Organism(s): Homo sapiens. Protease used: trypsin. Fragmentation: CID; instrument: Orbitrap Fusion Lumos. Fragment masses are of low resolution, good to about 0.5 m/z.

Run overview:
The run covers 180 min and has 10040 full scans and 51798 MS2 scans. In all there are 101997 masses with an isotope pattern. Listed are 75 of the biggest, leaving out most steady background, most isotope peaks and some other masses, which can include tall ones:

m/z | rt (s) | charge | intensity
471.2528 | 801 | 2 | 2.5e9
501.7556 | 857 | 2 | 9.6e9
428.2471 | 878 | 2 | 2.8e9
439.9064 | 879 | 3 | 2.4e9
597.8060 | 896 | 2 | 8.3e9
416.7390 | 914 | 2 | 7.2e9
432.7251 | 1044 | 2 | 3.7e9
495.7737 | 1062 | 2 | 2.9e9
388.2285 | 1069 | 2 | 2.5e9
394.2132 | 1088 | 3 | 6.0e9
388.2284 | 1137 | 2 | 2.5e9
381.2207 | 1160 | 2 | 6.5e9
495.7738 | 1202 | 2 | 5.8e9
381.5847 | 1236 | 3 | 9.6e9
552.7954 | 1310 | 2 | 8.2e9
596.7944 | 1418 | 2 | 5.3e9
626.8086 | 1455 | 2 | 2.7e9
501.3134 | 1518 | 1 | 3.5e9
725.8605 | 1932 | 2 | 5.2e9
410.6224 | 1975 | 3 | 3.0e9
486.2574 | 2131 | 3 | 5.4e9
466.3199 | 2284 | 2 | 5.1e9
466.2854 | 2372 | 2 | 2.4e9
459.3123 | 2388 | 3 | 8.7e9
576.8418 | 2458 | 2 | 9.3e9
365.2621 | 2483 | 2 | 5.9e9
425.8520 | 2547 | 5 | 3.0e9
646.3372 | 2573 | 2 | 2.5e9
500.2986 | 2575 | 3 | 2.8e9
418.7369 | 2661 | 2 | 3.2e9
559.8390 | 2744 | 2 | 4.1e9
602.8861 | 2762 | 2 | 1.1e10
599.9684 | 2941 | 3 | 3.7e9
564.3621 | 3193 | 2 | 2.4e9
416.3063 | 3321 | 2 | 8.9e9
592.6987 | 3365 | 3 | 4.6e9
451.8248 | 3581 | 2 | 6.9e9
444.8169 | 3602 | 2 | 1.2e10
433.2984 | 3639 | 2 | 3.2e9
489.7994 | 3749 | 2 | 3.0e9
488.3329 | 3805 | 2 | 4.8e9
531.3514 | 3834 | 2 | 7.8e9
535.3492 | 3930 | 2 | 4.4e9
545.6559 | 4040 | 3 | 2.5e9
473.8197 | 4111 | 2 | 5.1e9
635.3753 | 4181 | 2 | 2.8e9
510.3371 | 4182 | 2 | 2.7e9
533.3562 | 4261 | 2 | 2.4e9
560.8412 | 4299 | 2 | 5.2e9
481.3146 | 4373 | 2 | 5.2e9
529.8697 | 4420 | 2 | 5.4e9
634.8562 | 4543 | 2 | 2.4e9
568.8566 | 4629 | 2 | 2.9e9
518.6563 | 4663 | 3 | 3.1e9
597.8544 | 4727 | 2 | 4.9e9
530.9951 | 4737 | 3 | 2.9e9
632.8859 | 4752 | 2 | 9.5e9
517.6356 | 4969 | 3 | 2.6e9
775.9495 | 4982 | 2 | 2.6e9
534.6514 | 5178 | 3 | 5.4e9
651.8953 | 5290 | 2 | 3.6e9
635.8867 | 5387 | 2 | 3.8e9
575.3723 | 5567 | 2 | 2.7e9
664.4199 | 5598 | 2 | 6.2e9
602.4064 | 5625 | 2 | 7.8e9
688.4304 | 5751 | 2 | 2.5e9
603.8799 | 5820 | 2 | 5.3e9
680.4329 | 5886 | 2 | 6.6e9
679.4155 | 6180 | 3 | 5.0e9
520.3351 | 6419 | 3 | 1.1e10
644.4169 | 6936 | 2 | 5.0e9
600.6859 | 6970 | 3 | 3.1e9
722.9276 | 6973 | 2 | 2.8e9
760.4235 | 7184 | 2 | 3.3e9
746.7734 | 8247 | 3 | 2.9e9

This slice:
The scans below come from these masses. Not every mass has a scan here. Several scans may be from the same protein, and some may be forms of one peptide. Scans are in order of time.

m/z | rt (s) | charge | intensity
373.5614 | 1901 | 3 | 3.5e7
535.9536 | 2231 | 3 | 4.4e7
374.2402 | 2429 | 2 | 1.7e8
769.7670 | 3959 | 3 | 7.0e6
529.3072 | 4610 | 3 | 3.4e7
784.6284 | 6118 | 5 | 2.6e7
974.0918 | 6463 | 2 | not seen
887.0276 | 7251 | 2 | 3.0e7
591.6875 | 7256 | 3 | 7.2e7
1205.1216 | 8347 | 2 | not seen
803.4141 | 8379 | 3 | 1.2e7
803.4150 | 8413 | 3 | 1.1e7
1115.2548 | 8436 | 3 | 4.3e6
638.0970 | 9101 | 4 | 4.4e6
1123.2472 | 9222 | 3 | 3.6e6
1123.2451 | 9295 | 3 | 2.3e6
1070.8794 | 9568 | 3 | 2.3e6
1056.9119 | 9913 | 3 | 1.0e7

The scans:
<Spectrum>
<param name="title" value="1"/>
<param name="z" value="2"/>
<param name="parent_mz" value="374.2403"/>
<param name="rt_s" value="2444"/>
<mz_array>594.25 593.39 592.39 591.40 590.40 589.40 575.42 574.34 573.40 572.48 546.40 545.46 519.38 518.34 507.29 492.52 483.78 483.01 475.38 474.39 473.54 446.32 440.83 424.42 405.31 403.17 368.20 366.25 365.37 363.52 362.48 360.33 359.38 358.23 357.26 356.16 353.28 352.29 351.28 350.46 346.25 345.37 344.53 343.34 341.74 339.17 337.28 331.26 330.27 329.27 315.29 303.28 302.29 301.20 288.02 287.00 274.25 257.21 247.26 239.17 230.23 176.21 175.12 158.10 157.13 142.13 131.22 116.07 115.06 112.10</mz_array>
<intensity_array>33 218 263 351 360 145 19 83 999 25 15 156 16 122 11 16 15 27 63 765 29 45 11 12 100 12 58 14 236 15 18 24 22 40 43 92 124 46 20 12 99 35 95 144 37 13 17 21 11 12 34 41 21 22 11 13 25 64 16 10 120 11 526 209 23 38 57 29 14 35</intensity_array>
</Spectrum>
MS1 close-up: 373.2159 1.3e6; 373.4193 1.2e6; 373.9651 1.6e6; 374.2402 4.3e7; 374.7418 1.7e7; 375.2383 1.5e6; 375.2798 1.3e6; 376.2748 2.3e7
Peptide: not identified

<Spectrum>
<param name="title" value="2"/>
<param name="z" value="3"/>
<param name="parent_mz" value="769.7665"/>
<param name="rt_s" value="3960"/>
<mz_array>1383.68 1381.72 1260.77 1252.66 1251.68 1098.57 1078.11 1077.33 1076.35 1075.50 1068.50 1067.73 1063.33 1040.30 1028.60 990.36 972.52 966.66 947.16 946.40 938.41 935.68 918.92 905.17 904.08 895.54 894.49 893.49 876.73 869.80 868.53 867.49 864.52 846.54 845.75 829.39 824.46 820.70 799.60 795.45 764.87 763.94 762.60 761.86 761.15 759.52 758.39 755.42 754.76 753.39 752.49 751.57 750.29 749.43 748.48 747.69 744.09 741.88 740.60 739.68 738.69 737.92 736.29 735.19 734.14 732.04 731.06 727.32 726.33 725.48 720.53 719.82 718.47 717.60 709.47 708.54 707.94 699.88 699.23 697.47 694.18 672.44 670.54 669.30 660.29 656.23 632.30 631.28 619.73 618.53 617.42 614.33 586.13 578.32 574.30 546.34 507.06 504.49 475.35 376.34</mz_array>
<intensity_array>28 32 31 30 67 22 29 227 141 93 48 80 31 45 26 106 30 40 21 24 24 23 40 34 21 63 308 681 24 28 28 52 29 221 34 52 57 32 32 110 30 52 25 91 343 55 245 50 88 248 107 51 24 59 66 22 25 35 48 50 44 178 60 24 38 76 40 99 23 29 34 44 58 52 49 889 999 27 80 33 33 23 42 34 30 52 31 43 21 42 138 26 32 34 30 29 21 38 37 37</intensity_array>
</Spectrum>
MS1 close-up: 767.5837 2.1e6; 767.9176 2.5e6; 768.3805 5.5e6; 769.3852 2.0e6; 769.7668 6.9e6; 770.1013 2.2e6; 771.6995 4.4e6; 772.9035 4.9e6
Peptide: (tmt)-VSSQFDPNK(tmt)QTPSGK(tmt)
Certainty: confident
From: Exosome complex component 10 (EXOSC10, Q01780)
Fragment matches: 376.34 = y1; 617.42 = y4; 718.47 = y5; 846.54 = y6; 707.94 = y9^2; 893.49 = b6; 795.45 = b10^2; 699.23 = y9-18^2; 475.35 = a3; 990.36 = y14^2 or b7; 618.53 = y4 13C

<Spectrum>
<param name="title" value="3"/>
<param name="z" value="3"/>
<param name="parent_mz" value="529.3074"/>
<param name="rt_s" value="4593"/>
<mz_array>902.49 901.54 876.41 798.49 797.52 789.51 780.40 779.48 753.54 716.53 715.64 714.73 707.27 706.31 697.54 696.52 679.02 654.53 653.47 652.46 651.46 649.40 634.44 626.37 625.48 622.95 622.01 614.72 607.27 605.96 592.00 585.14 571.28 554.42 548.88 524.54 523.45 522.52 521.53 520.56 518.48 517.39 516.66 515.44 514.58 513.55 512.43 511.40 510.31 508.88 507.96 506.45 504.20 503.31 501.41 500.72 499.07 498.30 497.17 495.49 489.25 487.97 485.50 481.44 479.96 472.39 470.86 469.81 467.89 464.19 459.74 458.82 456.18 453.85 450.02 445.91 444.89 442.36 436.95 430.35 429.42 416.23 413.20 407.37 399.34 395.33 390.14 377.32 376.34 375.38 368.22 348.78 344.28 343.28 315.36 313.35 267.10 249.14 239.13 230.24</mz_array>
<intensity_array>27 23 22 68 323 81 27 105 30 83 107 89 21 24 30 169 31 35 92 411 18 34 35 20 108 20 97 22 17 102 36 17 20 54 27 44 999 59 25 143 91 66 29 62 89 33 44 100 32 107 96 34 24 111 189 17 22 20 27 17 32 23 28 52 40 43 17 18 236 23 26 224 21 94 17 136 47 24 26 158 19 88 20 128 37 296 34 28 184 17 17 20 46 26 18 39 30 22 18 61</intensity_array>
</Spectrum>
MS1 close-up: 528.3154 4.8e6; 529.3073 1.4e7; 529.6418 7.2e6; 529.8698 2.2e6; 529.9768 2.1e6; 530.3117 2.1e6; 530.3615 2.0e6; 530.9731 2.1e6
Peptide: (tmt)-NPLAATHEFK(tmt)
Certainty: confident
From: Zinc finger CCCH domain-containing protein 7B (ZC3H7B, Q9UGR2)
Fragment matches: 376.34 = y1; 523.45 = y2; 652.46 = y3; 789.51 = y4; 395.33 = y4^2; 445.91 = y5^2; 481.44 = y6^2; 622.01 = y9^2; 344.28 = b1; 554.42 = b3; 625.48 = b4; 696.52 = b5; 797.52 = b6; 467.89 = b7^2; 605.96 = b9^2; 634.44 = y3-18; 507.96 = y7-18^2; 458.82 = b7-18^2; 377.32 = y1 13C; 524.54 = y2 13C; 626.37 = b4 13C; 653.47 = y3 13C; 697.54 = b5 13C; 798.49 = b6 13C

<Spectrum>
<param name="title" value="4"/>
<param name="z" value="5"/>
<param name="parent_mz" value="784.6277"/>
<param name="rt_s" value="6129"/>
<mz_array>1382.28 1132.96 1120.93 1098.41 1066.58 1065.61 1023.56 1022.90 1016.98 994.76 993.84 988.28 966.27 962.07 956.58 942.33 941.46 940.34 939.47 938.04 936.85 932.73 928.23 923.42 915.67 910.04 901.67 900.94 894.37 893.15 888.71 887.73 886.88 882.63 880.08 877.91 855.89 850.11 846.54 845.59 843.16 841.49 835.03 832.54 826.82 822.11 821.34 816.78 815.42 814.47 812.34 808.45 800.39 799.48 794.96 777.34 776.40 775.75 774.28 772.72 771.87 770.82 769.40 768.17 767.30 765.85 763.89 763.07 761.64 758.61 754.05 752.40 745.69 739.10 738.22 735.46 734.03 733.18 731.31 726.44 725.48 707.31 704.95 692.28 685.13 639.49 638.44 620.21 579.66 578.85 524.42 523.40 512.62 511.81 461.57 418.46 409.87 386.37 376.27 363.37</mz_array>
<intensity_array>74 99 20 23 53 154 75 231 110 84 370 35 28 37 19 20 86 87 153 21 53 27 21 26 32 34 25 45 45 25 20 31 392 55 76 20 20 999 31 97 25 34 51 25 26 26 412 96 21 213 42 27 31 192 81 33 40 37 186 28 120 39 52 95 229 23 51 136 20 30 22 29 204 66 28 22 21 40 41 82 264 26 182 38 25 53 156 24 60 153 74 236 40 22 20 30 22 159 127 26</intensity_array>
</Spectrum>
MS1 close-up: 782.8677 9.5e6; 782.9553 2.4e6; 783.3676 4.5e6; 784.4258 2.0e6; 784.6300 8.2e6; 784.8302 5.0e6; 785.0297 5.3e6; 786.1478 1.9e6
Peptide: (tmt)-K(tmt)PK(tmt)DPEPPEK(tmt)EFTPYDYSQSDFK(tmt) at M+1
Certainty: fairly confident
From: Exosome complex component 10 (EXOSC10, Q01780)
Fragment matches: 376.27 = y1; 523.40 = y2; 638.44 = y3; 725.48 = y4; 578.85 = b4^2; 939.47 = b16^3; 993.84 = b17^3; 1022.90 = b18^3; 1065.61 = b19^3; 1132.96 = b21^3; 524.42 = y2 13C; 639.49 = y3 13C; 726.44 = y4 13C

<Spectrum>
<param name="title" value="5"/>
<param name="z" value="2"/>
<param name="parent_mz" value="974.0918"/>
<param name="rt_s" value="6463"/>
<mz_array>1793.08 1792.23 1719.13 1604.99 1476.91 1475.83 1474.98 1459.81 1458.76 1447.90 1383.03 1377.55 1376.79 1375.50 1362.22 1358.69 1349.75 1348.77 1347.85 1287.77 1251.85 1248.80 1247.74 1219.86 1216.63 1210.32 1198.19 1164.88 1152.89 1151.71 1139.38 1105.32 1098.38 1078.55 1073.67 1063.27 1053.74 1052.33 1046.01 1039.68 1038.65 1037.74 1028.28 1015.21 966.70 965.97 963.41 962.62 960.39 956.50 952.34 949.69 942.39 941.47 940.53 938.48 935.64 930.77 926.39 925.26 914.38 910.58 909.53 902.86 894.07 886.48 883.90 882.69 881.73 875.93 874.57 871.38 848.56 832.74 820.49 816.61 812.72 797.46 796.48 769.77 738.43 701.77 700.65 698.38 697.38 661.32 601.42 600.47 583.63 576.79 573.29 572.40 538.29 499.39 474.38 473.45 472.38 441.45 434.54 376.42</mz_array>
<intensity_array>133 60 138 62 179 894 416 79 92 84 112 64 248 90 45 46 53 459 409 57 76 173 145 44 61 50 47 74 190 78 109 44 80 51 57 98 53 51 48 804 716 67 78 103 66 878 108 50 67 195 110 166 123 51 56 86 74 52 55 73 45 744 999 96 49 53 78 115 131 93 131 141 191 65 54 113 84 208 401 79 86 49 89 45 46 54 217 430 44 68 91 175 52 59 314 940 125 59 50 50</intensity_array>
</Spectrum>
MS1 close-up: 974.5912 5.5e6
Peptide: (tmt)-NQQPVLPAGLQVPK(tmt)
Certainty: confident
From: Exosome complex component 10 (EXOSC10, Q01780)
Fragment matches: 376.42 = y1; 473.45 = y2; 572.40 = y3; 700.65 = y4; 1038.65 = y8; 1151.71 = y9; 1347.85 = y11; 1475.83 = y12; 738.43 = y12^2; 472.38 = b2; 600.47 = b3; 697.38 = b4; 796.48 = b5; 909.53 = b6; 1247.74 = b10; 1474.98 = b12; 1358.69 = b11-17; 965.97 = parent-17^2; 474.38 = y2 13C; 601.42 = b3 13C; 701.77 = y4 13C; 797.46 = b5 13C; 910.58 = b6 13C; 1476.91 = y12 13C

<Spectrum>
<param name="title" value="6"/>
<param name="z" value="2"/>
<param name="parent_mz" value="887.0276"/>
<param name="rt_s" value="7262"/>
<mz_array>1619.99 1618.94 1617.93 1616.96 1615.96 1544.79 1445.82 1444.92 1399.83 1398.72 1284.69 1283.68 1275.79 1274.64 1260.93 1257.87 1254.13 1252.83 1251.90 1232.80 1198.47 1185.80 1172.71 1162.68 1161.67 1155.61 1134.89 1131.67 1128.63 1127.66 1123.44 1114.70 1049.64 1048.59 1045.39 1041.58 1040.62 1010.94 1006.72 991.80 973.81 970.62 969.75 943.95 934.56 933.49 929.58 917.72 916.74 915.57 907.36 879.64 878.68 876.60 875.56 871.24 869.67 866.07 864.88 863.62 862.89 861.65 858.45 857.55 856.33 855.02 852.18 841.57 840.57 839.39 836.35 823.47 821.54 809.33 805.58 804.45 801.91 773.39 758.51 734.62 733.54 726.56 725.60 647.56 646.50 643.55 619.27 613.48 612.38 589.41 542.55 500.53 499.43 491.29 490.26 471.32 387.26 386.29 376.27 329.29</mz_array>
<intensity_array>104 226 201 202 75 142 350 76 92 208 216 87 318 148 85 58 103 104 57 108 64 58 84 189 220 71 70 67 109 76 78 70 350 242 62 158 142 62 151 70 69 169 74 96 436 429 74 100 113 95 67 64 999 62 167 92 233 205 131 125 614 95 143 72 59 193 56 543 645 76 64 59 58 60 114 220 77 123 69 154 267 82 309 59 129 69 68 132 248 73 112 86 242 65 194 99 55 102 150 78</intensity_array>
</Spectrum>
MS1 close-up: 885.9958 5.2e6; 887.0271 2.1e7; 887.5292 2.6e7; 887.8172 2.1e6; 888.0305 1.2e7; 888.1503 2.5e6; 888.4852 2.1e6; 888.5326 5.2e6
Peptide: (tmt)-VGILLDEASGVNK(tmt)
Certainty: confident
From: Exosome complex component 10 (EXOSC10, Q01780)
Fragment matches: 376.27 = y1; 490.26 = y2; 589.41 = y3; 646.50 = y4; 733.54 = y5; 804.45 = y6; 933.49 = y7; 1048.59 = y8; 1161.67 = y9; 1274.64 = y10; 1444.92 = y12; 329.29 = b1; 386.29 = b2; 499.43 = b3; 612.38 = b4; 725.60 = b5; 840.57 = b6; 969.75 = b7; 1040.62 = b8; 1127.66 = b9; 1283.68 = b11; 915.57 = y7-18; 1257.87 = y10-17; 471.32 = a3; 491.29 = y2 13C; 500.53 = b3 13C; 613.48 = b4 13C; 647.56 = y4 13C; 726.56 = b5 13C; 734.62 = y5 13C; 805.58 = y6 13C; 1162.68 = y9 13C

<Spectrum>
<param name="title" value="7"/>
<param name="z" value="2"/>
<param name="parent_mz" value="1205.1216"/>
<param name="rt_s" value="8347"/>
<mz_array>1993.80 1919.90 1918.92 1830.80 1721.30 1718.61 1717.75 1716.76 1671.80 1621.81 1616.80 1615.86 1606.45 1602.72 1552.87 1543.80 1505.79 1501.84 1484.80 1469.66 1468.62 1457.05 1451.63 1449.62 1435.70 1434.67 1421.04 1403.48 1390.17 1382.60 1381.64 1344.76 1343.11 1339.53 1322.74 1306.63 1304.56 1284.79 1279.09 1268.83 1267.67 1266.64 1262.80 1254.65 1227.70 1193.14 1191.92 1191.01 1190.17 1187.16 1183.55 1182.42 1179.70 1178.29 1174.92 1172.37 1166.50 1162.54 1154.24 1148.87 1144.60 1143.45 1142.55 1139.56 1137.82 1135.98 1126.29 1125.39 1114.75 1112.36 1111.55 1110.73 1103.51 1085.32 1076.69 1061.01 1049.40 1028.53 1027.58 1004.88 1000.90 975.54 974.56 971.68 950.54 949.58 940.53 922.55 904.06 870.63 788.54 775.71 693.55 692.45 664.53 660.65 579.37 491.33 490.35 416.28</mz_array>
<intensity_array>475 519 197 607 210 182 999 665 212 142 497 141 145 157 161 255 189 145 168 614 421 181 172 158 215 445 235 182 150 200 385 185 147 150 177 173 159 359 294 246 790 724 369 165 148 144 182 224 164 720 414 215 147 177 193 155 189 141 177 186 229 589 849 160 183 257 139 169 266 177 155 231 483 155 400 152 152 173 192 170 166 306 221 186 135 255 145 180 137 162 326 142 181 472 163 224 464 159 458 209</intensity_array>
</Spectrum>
Peptide: (tmt)-SVYITFSDYESVQGLPAFR at M+1
Certainty: confident
From: Lysosome membrane protein 2 (SCARB2, Q14108)
Fragment matches: 490.35 = y4; 788.54 = y7; 974.56 = y9; 1103.51 = y10; 1266.64 = y11; 1381.64 = y12; 1468.62 = y13; 1615.86 = y14; 1716.76 = y15; 416.28 = b2; 579.37 = b3; 692.45 = b4; 940.53 = b6; 1027.58 = b7; 1142.55 = b8; 1434.67 = b10; 1918.92 = b15; 1451.63 = y13-17; 922.55 = b6-18; 1602.72 = b12-18; 491.33 = y4 13C; 693.55 = b4 13C; 1143.45 = b8 13C; 1382.60 = y12 13C; 1435.70 = b10 13C

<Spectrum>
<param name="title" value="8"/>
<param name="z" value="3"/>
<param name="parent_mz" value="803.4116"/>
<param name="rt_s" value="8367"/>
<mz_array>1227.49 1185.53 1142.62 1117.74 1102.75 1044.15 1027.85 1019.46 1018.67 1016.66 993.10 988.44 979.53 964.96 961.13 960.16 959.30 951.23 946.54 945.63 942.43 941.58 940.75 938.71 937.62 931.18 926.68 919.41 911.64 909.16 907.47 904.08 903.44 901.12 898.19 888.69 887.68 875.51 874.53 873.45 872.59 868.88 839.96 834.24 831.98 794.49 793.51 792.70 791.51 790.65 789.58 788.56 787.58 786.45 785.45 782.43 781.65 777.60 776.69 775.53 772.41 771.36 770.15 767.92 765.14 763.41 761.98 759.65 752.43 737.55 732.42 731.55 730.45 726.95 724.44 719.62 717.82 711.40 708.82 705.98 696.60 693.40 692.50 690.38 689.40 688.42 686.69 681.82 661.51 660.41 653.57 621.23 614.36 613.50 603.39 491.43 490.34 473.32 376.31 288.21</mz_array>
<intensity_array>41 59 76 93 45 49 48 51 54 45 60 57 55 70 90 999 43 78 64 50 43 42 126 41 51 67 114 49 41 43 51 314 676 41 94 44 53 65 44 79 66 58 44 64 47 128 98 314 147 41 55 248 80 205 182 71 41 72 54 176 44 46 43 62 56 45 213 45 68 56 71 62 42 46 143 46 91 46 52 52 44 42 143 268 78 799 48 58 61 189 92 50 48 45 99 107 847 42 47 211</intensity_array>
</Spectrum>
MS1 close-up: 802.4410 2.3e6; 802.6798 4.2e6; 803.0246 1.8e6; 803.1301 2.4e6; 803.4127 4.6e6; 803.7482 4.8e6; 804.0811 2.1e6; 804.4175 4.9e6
Peptide: (tmt)-SVYITFSDYESVQGLPAFR
Certainty: confident
From: Lysosome membrane protein 2 (SCARB2, Q14108)
Fragment matches: 490.34 = y4; 603.39 = y5; 660.41 = y6; 788.56 = y7; 692.50 = b4; 1142.62 = b8; 653.57 = b9^2; 717.82 = b10^2; 903.44 = b14^2; 960.16 = b15^2; 1117.74 = b18^2; 473.32 = y4-17; 775.53 = b5-18; 491.43 = y4 13C; 661.51 = y6 13C; 693.40 = b4 13C; 776.69 = b5-18 13C; 789.58 = y7 13C

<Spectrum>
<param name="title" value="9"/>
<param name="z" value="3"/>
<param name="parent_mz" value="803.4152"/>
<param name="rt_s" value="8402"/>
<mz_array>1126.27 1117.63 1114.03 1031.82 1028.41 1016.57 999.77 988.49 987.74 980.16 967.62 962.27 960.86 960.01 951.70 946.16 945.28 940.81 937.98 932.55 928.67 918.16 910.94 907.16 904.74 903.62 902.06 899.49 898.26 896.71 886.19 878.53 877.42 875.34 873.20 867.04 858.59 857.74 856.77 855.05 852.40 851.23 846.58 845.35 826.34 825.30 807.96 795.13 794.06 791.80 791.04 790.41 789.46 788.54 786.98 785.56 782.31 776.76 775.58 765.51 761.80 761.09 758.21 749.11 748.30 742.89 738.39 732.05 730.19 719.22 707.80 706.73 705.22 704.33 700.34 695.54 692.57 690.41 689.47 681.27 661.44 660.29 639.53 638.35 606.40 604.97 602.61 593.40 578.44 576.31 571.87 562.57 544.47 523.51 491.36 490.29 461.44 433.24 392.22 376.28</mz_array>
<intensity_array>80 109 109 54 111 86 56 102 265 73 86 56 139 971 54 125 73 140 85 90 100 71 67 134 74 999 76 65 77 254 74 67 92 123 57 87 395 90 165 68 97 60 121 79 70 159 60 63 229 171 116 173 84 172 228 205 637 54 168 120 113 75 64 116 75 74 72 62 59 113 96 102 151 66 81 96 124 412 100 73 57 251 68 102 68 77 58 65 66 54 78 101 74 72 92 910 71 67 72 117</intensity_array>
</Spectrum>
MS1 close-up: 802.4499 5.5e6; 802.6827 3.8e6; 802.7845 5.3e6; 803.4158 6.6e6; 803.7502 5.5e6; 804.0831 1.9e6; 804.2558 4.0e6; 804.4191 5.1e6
Same precursor as scan 8. Recurring here: scan 8's b4, b14^2, b15^2, b18^2, y4, y6 and y7.
Peptide: (tmt)-SVYITFSDYESVQGLPAFR
Certainty: fairly confident
From: Lysosome membrane protein 2 (SCARB2, Q14108)
Fragment matches: 490.29 = y4; 660.29 = y6; 788.54 = y7; 692.57 = b4; 940.81 = b6; 761.80 = b11^2; 875.34 = b13^2; 903.62 = b14^2; 960.01 = b15^2; 1117.63 = b18^2; 376.28 = y3-17; 775.58 = b5-18; 491.36 = y4 13C; 661.44 = y6 13C; 776.76 = b5-18 13C; 789.46 = y7 13C

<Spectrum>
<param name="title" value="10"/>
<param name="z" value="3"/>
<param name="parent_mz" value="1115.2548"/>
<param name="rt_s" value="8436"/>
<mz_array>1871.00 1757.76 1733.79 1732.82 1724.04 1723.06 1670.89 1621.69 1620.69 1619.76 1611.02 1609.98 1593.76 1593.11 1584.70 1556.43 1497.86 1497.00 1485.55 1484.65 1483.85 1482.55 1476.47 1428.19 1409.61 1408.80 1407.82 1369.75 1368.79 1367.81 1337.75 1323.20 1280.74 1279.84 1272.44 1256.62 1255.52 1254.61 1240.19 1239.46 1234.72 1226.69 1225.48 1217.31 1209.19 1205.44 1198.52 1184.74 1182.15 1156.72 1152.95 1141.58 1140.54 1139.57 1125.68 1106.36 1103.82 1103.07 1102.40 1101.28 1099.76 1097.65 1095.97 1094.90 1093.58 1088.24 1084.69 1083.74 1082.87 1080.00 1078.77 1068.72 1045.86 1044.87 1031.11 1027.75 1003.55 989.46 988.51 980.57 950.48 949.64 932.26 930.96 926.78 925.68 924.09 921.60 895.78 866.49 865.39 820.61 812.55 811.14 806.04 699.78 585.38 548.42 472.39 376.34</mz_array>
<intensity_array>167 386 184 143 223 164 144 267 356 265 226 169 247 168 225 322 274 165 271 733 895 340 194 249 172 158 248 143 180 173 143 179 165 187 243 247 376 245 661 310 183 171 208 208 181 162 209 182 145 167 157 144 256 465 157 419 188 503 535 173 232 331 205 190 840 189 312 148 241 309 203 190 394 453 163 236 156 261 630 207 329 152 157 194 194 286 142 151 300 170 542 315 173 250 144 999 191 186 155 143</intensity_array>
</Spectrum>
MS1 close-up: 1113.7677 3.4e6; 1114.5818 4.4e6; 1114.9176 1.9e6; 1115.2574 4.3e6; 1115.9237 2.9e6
Peptide: (tmt)-AGGLGINLTSANVVILHDIDC(cam)N(deam)PYNDK(tmt) at M+1
Certainty: tentative
Alternatives: (tmt)-AGGLGINLTSAN(deam)VVILHDIDC(cam)NPYNDK(tmt) at M+1 [doubtful]; (tmt)-AGGLGINLTSANVVILHDIDC(cam)NPYN(deam)DK(tmt) at M+1 [doubtful]
From: SWI/SNF-related matrix-associated actin-dependent regulator of chromatin subfamily A containing DEAD/H box 1 (SMARCAD1, Q9H4L7), if the peptide is right
Fragment matches for the first candidate: 376.34 = y1; 865.39 = y5; 980.57 = y6; 1255.52 = y8; 1368.79 = y9; 1483.85 = y10; 1620.69 = y11; 1733.79 = y12; 924.09 = y13^2; 1080.00 = y16^2; 1323.20 = y21^2; 585.38 = b5; 812.55 = b7; 925.68 = b8; 1184.74 = b11; 699.78 = b13^2; 1497.00 = b14; 1609.98 = b15; 1723.06 = b16; 930.96 = b17^2; 988.51 = b18^2; 1044.87 = b19^2; 1102.40 = b20^2; 1182.15 = b21^2; 1239.46 = b22^2; 921.60 = b17-18^2; 866.49 = y5 13C; 926.78 = b8 13C; 1256.62 = y8 13C; 1484.65 = y10 13C; 1621.69 = y11 13C

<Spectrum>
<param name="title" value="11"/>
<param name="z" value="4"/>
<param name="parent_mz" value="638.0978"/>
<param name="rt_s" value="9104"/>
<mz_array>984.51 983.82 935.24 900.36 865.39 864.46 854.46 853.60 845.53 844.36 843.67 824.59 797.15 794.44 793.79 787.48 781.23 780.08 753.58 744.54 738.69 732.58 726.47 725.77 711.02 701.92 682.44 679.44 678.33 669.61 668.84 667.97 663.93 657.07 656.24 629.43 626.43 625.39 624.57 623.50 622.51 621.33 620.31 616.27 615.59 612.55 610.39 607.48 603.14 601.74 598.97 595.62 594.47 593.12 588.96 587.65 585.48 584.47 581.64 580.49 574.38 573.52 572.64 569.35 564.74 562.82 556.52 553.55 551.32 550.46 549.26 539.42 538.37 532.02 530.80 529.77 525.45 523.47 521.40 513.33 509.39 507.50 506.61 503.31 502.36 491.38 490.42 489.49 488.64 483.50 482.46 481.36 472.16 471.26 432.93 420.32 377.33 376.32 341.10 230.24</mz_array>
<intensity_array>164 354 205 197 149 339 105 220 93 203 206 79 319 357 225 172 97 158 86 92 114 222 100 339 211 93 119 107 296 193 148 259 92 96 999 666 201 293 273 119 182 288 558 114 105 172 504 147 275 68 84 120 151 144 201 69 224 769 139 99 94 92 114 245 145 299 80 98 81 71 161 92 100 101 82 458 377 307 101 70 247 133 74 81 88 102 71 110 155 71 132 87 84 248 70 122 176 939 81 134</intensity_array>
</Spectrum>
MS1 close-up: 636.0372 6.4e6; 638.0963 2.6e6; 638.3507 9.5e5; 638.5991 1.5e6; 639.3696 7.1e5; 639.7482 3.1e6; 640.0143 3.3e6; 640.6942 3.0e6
Peptide: (tmt)-GLAIPYLEHIIHVWEETGSR
Certainty: confident
From: Vam6/Vps39-like protein (VPS39, Q96JC1)
Fragment matches: 420.32 = y4; 549.26 = y5; 678.33 = y6; 864.46 = y7; 432.93 = y7^2; 607.48 = y10^2; 663.93 = y11^2; 732.58 = y12^2; 797.15 = y13^2; 853.60 = y14^2; 935.24 = y15^2; 983.82 = y16^2; 656.24 = y16^3; 471.26 = b3; 584.47 = b4; 612.55 = b9^2; 725.77 = b11^2; 794.44 = b12^2; 529.77 = b12^3; 843.67 = b13^2; 472.16 = b3 13C; 550.46 = y5 13C; 585.48 = b4 13C; 679.44 = y6 13C; 865.39 = y7 13C

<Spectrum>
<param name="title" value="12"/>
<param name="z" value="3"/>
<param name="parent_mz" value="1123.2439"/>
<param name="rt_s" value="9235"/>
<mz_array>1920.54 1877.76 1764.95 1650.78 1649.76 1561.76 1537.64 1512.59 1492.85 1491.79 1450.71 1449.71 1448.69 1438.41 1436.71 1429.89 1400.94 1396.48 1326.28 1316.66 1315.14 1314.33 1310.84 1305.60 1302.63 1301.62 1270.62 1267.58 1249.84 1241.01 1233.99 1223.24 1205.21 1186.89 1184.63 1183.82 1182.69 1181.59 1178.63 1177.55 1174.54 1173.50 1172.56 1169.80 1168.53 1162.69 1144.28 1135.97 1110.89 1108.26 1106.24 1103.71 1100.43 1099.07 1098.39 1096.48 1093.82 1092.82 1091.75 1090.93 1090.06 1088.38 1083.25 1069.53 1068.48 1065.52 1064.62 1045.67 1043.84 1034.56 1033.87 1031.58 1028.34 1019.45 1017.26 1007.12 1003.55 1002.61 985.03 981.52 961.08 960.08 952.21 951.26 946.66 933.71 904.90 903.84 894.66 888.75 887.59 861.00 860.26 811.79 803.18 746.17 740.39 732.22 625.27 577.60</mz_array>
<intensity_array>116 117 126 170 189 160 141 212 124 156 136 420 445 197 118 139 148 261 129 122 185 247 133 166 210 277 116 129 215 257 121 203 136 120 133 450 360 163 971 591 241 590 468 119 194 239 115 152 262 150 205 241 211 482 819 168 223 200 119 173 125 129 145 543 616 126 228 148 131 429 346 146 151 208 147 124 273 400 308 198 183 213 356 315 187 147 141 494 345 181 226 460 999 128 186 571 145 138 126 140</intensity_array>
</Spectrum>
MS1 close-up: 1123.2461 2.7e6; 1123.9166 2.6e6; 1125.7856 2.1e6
Peptide: (tmt)-R(cit)TLSSSTQASLEIDSLFEGIDFYTSITR
Certainty: tentative
Alternatives: (tmt)-RTLSSSTQ(deam)ASLEIDSLFEGIDFYTSITR [doubtful]
From: Heat shock 70 kDa protein 1A (HSPA1A, P0DMV8)
Fragment matches for the first candidate: 740.39 = y6; 887.59 = y7; 1002.61 = y8; 1172.56 = y10; 1301.62 = y11; 1448.69 = y12; 1561.76 = y13; 1103.71 = y19^2; 1162.69 = b9; 1249.84 = b10; 1491.79 = b12; 803.18 = b13^2; 860.26 = b14^2; 903.84 = b15^2; 1033.87 = b17^2; 1098.39 = b18^2; 1183.82 = b20^2; 1241.01 = b21^2; 1396.48 = b23^2; 1302.63 = y11 13C; 1449.71 = y12 13C; 1492.85 = b12 13C

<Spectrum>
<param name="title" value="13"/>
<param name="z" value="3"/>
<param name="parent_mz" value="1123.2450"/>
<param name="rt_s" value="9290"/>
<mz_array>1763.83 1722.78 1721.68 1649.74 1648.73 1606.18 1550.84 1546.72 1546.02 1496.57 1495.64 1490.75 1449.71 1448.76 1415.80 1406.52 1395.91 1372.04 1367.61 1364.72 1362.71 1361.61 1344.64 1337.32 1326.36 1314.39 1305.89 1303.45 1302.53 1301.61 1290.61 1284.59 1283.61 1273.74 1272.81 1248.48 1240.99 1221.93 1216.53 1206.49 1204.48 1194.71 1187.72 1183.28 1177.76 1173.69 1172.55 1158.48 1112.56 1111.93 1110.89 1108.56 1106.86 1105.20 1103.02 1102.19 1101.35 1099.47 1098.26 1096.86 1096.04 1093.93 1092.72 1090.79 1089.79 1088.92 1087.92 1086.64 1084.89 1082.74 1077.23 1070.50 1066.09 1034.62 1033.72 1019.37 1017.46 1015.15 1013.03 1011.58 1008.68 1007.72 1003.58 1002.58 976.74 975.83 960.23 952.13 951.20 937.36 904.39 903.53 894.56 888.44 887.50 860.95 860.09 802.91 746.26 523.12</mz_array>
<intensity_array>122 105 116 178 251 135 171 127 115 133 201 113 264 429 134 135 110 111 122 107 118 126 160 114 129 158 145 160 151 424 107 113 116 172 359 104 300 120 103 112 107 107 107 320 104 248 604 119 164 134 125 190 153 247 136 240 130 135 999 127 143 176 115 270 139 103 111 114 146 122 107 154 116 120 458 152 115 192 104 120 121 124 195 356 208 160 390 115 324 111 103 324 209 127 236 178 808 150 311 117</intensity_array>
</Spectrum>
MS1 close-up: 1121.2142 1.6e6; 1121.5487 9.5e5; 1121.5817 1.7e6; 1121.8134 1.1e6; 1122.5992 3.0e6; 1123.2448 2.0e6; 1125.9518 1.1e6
Peptide: (tmt)-RTLSSSTQASLEIDSLFEGIDFYTSITR at M+1
Certainty: confident
From: Heat shock 70 kDa protein 1A (HSPA1A, P0DMV8)
Fragment matches: 887.50 = y7; 1002.58 = y8; 1172.55 = y10; 1301.61 = y11; 1448.76 = y12; 1648.73 = y14; 1763.83 = y15; 1090.79 = b8; 1490.75 = b12; 746.26 = b12^2; 860.09 = b14^2; 903.53 = b15^2; 960.23 = b16^2; 1033.72 = b17^2; 1098.26 = b18^2; 1183.28 = b20^2; 1240.99 = b21^2; 1314.39 = b22^2; 1395.91 = b23^2; 1283.61 = y11-18; 951.20 = b16-18^2; 888.44 = y7 13C; 1173.69 = y10 13C; 1284.59 = y11-18 13C; 1302.53 = y11 13C; 1449.71 = y12 13C; 1649.74 = y14 13C

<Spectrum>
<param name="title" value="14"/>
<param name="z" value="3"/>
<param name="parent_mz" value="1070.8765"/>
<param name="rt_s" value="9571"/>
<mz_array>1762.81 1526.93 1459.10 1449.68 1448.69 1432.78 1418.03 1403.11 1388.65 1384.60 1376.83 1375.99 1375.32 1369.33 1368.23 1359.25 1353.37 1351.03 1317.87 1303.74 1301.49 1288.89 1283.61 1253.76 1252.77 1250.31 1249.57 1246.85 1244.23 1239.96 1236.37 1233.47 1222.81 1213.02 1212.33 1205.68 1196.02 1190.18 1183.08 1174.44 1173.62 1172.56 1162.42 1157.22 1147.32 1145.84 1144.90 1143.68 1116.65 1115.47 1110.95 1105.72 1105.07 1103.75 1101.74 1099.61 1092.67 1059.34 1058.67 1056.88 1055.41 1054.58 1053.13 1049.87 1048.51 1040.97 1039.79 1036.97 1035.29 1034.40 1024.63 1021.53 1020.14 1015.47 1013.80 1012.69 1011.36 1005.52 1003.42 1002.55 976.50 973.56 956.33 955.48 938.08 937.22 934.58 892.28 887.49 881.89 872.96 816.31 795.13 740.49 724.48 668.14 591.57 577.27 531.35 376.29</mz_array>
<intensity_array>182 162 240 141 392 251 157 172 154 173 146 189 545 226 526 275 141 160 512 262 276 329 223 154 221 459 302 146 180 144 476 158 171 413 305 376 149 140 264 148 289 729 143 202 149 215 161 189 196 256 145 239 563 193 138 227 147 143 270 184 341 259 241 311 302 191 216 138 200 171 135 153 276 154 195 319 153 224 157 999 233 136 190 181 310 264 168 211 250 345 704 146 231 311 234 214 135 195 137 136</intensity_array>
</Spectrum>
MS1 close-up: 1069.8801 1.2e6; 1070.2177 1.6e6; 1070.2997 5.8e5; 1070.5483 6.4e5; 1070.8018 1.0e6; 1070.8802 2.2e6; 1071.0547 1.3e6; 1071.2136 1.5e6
Peptide: (tmt)-TLSSSTQASLEIDSLFEGIDFYTSITR
Certainty: confident
From: Heat shock 70 kDa protein 1A (HSPA1A, P0DMV8)
Fragment matches: 577.27 = y5; 740.49 = y6; 887.49 = y7; 1002.55 = y8; 1115.47 = y9; 1172.56 = y10; 1301.49 = y11; 1448.69 = y12; 1103.75 = y19^2; 531.35 = b3; 934.58 = b7; 1005.52 = b8; 1092.67 = b9; 1205.68 = b10; 881.89 = b15^2; 955.48 = b16^2; 1020.14 = b17^2; 1048.51 = b18^2; 1105.07 = b19^2; 1236.37 = b21^2; 1317.87 = b22^2; 1368.23 = b23^2; 1283.61 = y11-18; 872.96 = b15-18^2; 1359.25 = b23-18^2; 1116.65 = y9 13C; 1173.62 = y10 13C; 1449.68 = y12 13C

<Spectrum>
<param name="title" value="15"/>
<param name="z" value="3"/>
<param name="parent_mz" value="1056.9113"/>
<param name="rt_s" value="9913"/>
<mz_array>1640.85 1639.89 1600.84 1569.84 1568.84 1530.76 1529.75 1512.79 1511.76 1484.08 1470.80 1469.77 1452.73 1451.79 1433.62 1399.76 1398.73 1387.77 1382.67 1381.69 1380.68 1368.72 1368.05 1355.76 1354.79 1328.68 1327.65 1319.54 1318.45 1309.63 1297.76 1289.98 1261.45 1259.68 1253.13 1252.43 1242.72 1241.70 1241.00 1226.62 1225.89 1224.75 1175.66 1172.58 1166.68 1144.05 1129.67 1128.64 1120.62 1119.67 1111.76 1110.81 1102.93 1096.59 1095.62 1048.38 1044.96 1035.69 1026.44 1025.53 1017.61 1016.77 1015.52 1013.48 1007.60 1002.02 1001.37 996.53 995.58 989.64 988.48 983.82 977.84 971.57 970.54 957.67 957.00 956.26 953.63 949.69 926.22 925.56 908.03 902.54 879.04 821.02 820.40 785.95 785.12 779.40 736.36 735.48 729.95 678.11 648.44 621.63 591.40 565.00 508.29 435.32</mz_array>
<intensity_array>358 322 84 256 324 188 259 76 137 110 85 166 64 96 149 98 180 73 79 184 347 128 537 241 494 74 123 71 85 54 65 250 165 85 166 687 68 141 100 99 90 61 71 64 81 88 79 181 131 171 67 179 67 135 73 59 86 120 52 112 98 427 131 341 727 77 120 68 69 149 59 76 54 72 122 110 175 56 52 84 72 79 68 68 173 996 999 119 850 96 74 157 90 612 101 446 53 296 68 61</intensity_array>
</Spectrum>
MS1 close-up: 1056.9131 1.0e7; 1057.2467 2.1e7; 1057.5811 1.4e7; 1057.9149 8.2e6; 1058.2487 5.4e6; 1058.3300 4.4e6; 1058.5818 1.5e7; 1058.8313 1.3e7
Peptide: (tmt)-SENVQDLLLLDVAPLSLGLETAGGVMTAL
Certainty: confident
From: Heat shock 70 kDa protein 1A (HSPA1A, P0DMV8)
Fragment matches: 435.32 = y4; 591.40 = y6; 648.44 = y7; 820.40 = y9; 1119.67 = y12; 1529.75 = y16; 1600.84 = y17; 902.54 = b6; 1015.52 = b7; 1128.64 = b8; 1241.70 = b9; 1354.79 = b10; 678.11 = b10^2; 1469.77 = b11; 1568.84 = b12; 785.12 = b12^2; 1639.89 = b13; 925.56 = b15^2; 1025.53 = b17^2; 1110.81 = b19^2; 1225.89 = b21^2; 1261.45 = b22^2; 1289.98 = b23^2; 1318.45 = b24^2; 1368.05 = b25^2; 1484.08 = b27^2; 1511.76 = y16-18; 1224.75 = b9-17; 1451.79 = b11-18; 1016.77 = b17-18^2; 1252.43 = b22-18^2; 1120.62 = y12 13C; 1129.67 = b8 13C; 1242.72 = b9 13C; 1355.76 = b10 13C; 1470.80 = b11 13C; 1512.79 = y16-18 13C; 1530.76 = y16 13C; 1569.84 = b12 13C; 1640.85 = b13 13C

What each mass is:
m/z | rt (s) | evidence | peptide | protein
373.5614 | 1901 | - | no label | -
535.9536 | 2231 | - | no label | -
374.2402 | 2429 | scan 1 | no label | -
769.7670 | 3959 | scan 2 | (tmt)-VSSQFDPNK(tmt)QTPSGK(tmt) | EXOSC10
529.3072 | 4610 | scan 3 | (tmt)-NPLAATHEFK(tmt) | ZC3H7B
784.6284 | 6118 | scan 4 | (tmt)-K(tmt)PK(tmt)DPEPPEK(tmt)EFTPYDYSQSDFK(tmt) at M+1 | EXOSC10
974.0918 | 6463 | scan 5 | (tmt)-NQQPVLPAGLQVPK(tmt) | EXOSC10
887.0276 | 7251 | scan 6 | (tmt)-VGILLDEASGVNK(tmt) | EXOSC10
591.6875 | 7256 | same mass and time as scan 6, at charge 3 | (tmt)-VGILLDEASGVNK(tmt) | EXOSC10
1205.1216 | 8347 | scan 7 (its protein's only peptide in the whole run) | (tmt)-SVYITFSDYESVQGLPAFR at M+1 | SCARB2 (rests on one peptide)
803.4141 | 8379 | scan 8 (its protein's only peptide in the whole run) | (tmt)-SVYITFSDYESVQGLPAFR | SCARB2 (rests on one peptide)
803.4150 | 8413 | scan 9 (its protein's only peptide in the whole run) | (tmt)-SVYITFSDYESVQGLPAFR | SCARB2 (rests on one peptide)
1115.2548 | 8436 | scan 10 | (tmt)-AGGLGINLTSANVVILHDIDC(cam)N(deam)PYNDK(tmt) at M+1 (uncertain) | SMARCAD1, if the peptide is right
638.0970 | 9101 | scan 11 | (tmt)-GLAIPYLEHIIHVWEETGSR | VPS39
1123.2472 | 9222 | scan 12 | (tmt)-R(cit)TLSSSTQASLEIDSLFEGIDFYTSITR (site uncertain) | HSPA1A
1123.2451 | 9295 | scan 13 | (tmt)-RTLSSSTQASLEIDSLFEGIDFYTSITR at M+1 | HSPA1A
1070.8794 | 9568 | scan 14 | (tmt)-TLSSSTQASLEIDSLFEGIDFYTSITR | HSPA1A
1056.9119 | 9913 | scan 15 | (tmt)-SENVQDLLLLDVAPLSLGLETAGGVMTAL | HSPA1A

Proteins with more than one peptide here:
- Scans 2, 4, 5 and 6: 4 peptides of Exosome complex component 10 (EXOSC10, Q01780). These scans cover residues 124-150, 804-826 and 836-850 of its 885 residues.
- Scans 12, 13, 14 and 15: 3 peptides of Heat shock 70 kDa protein 1A (HSPA1A, P0DMV8). These scans cover residues 272-299 and 385-413 of its 641 residues.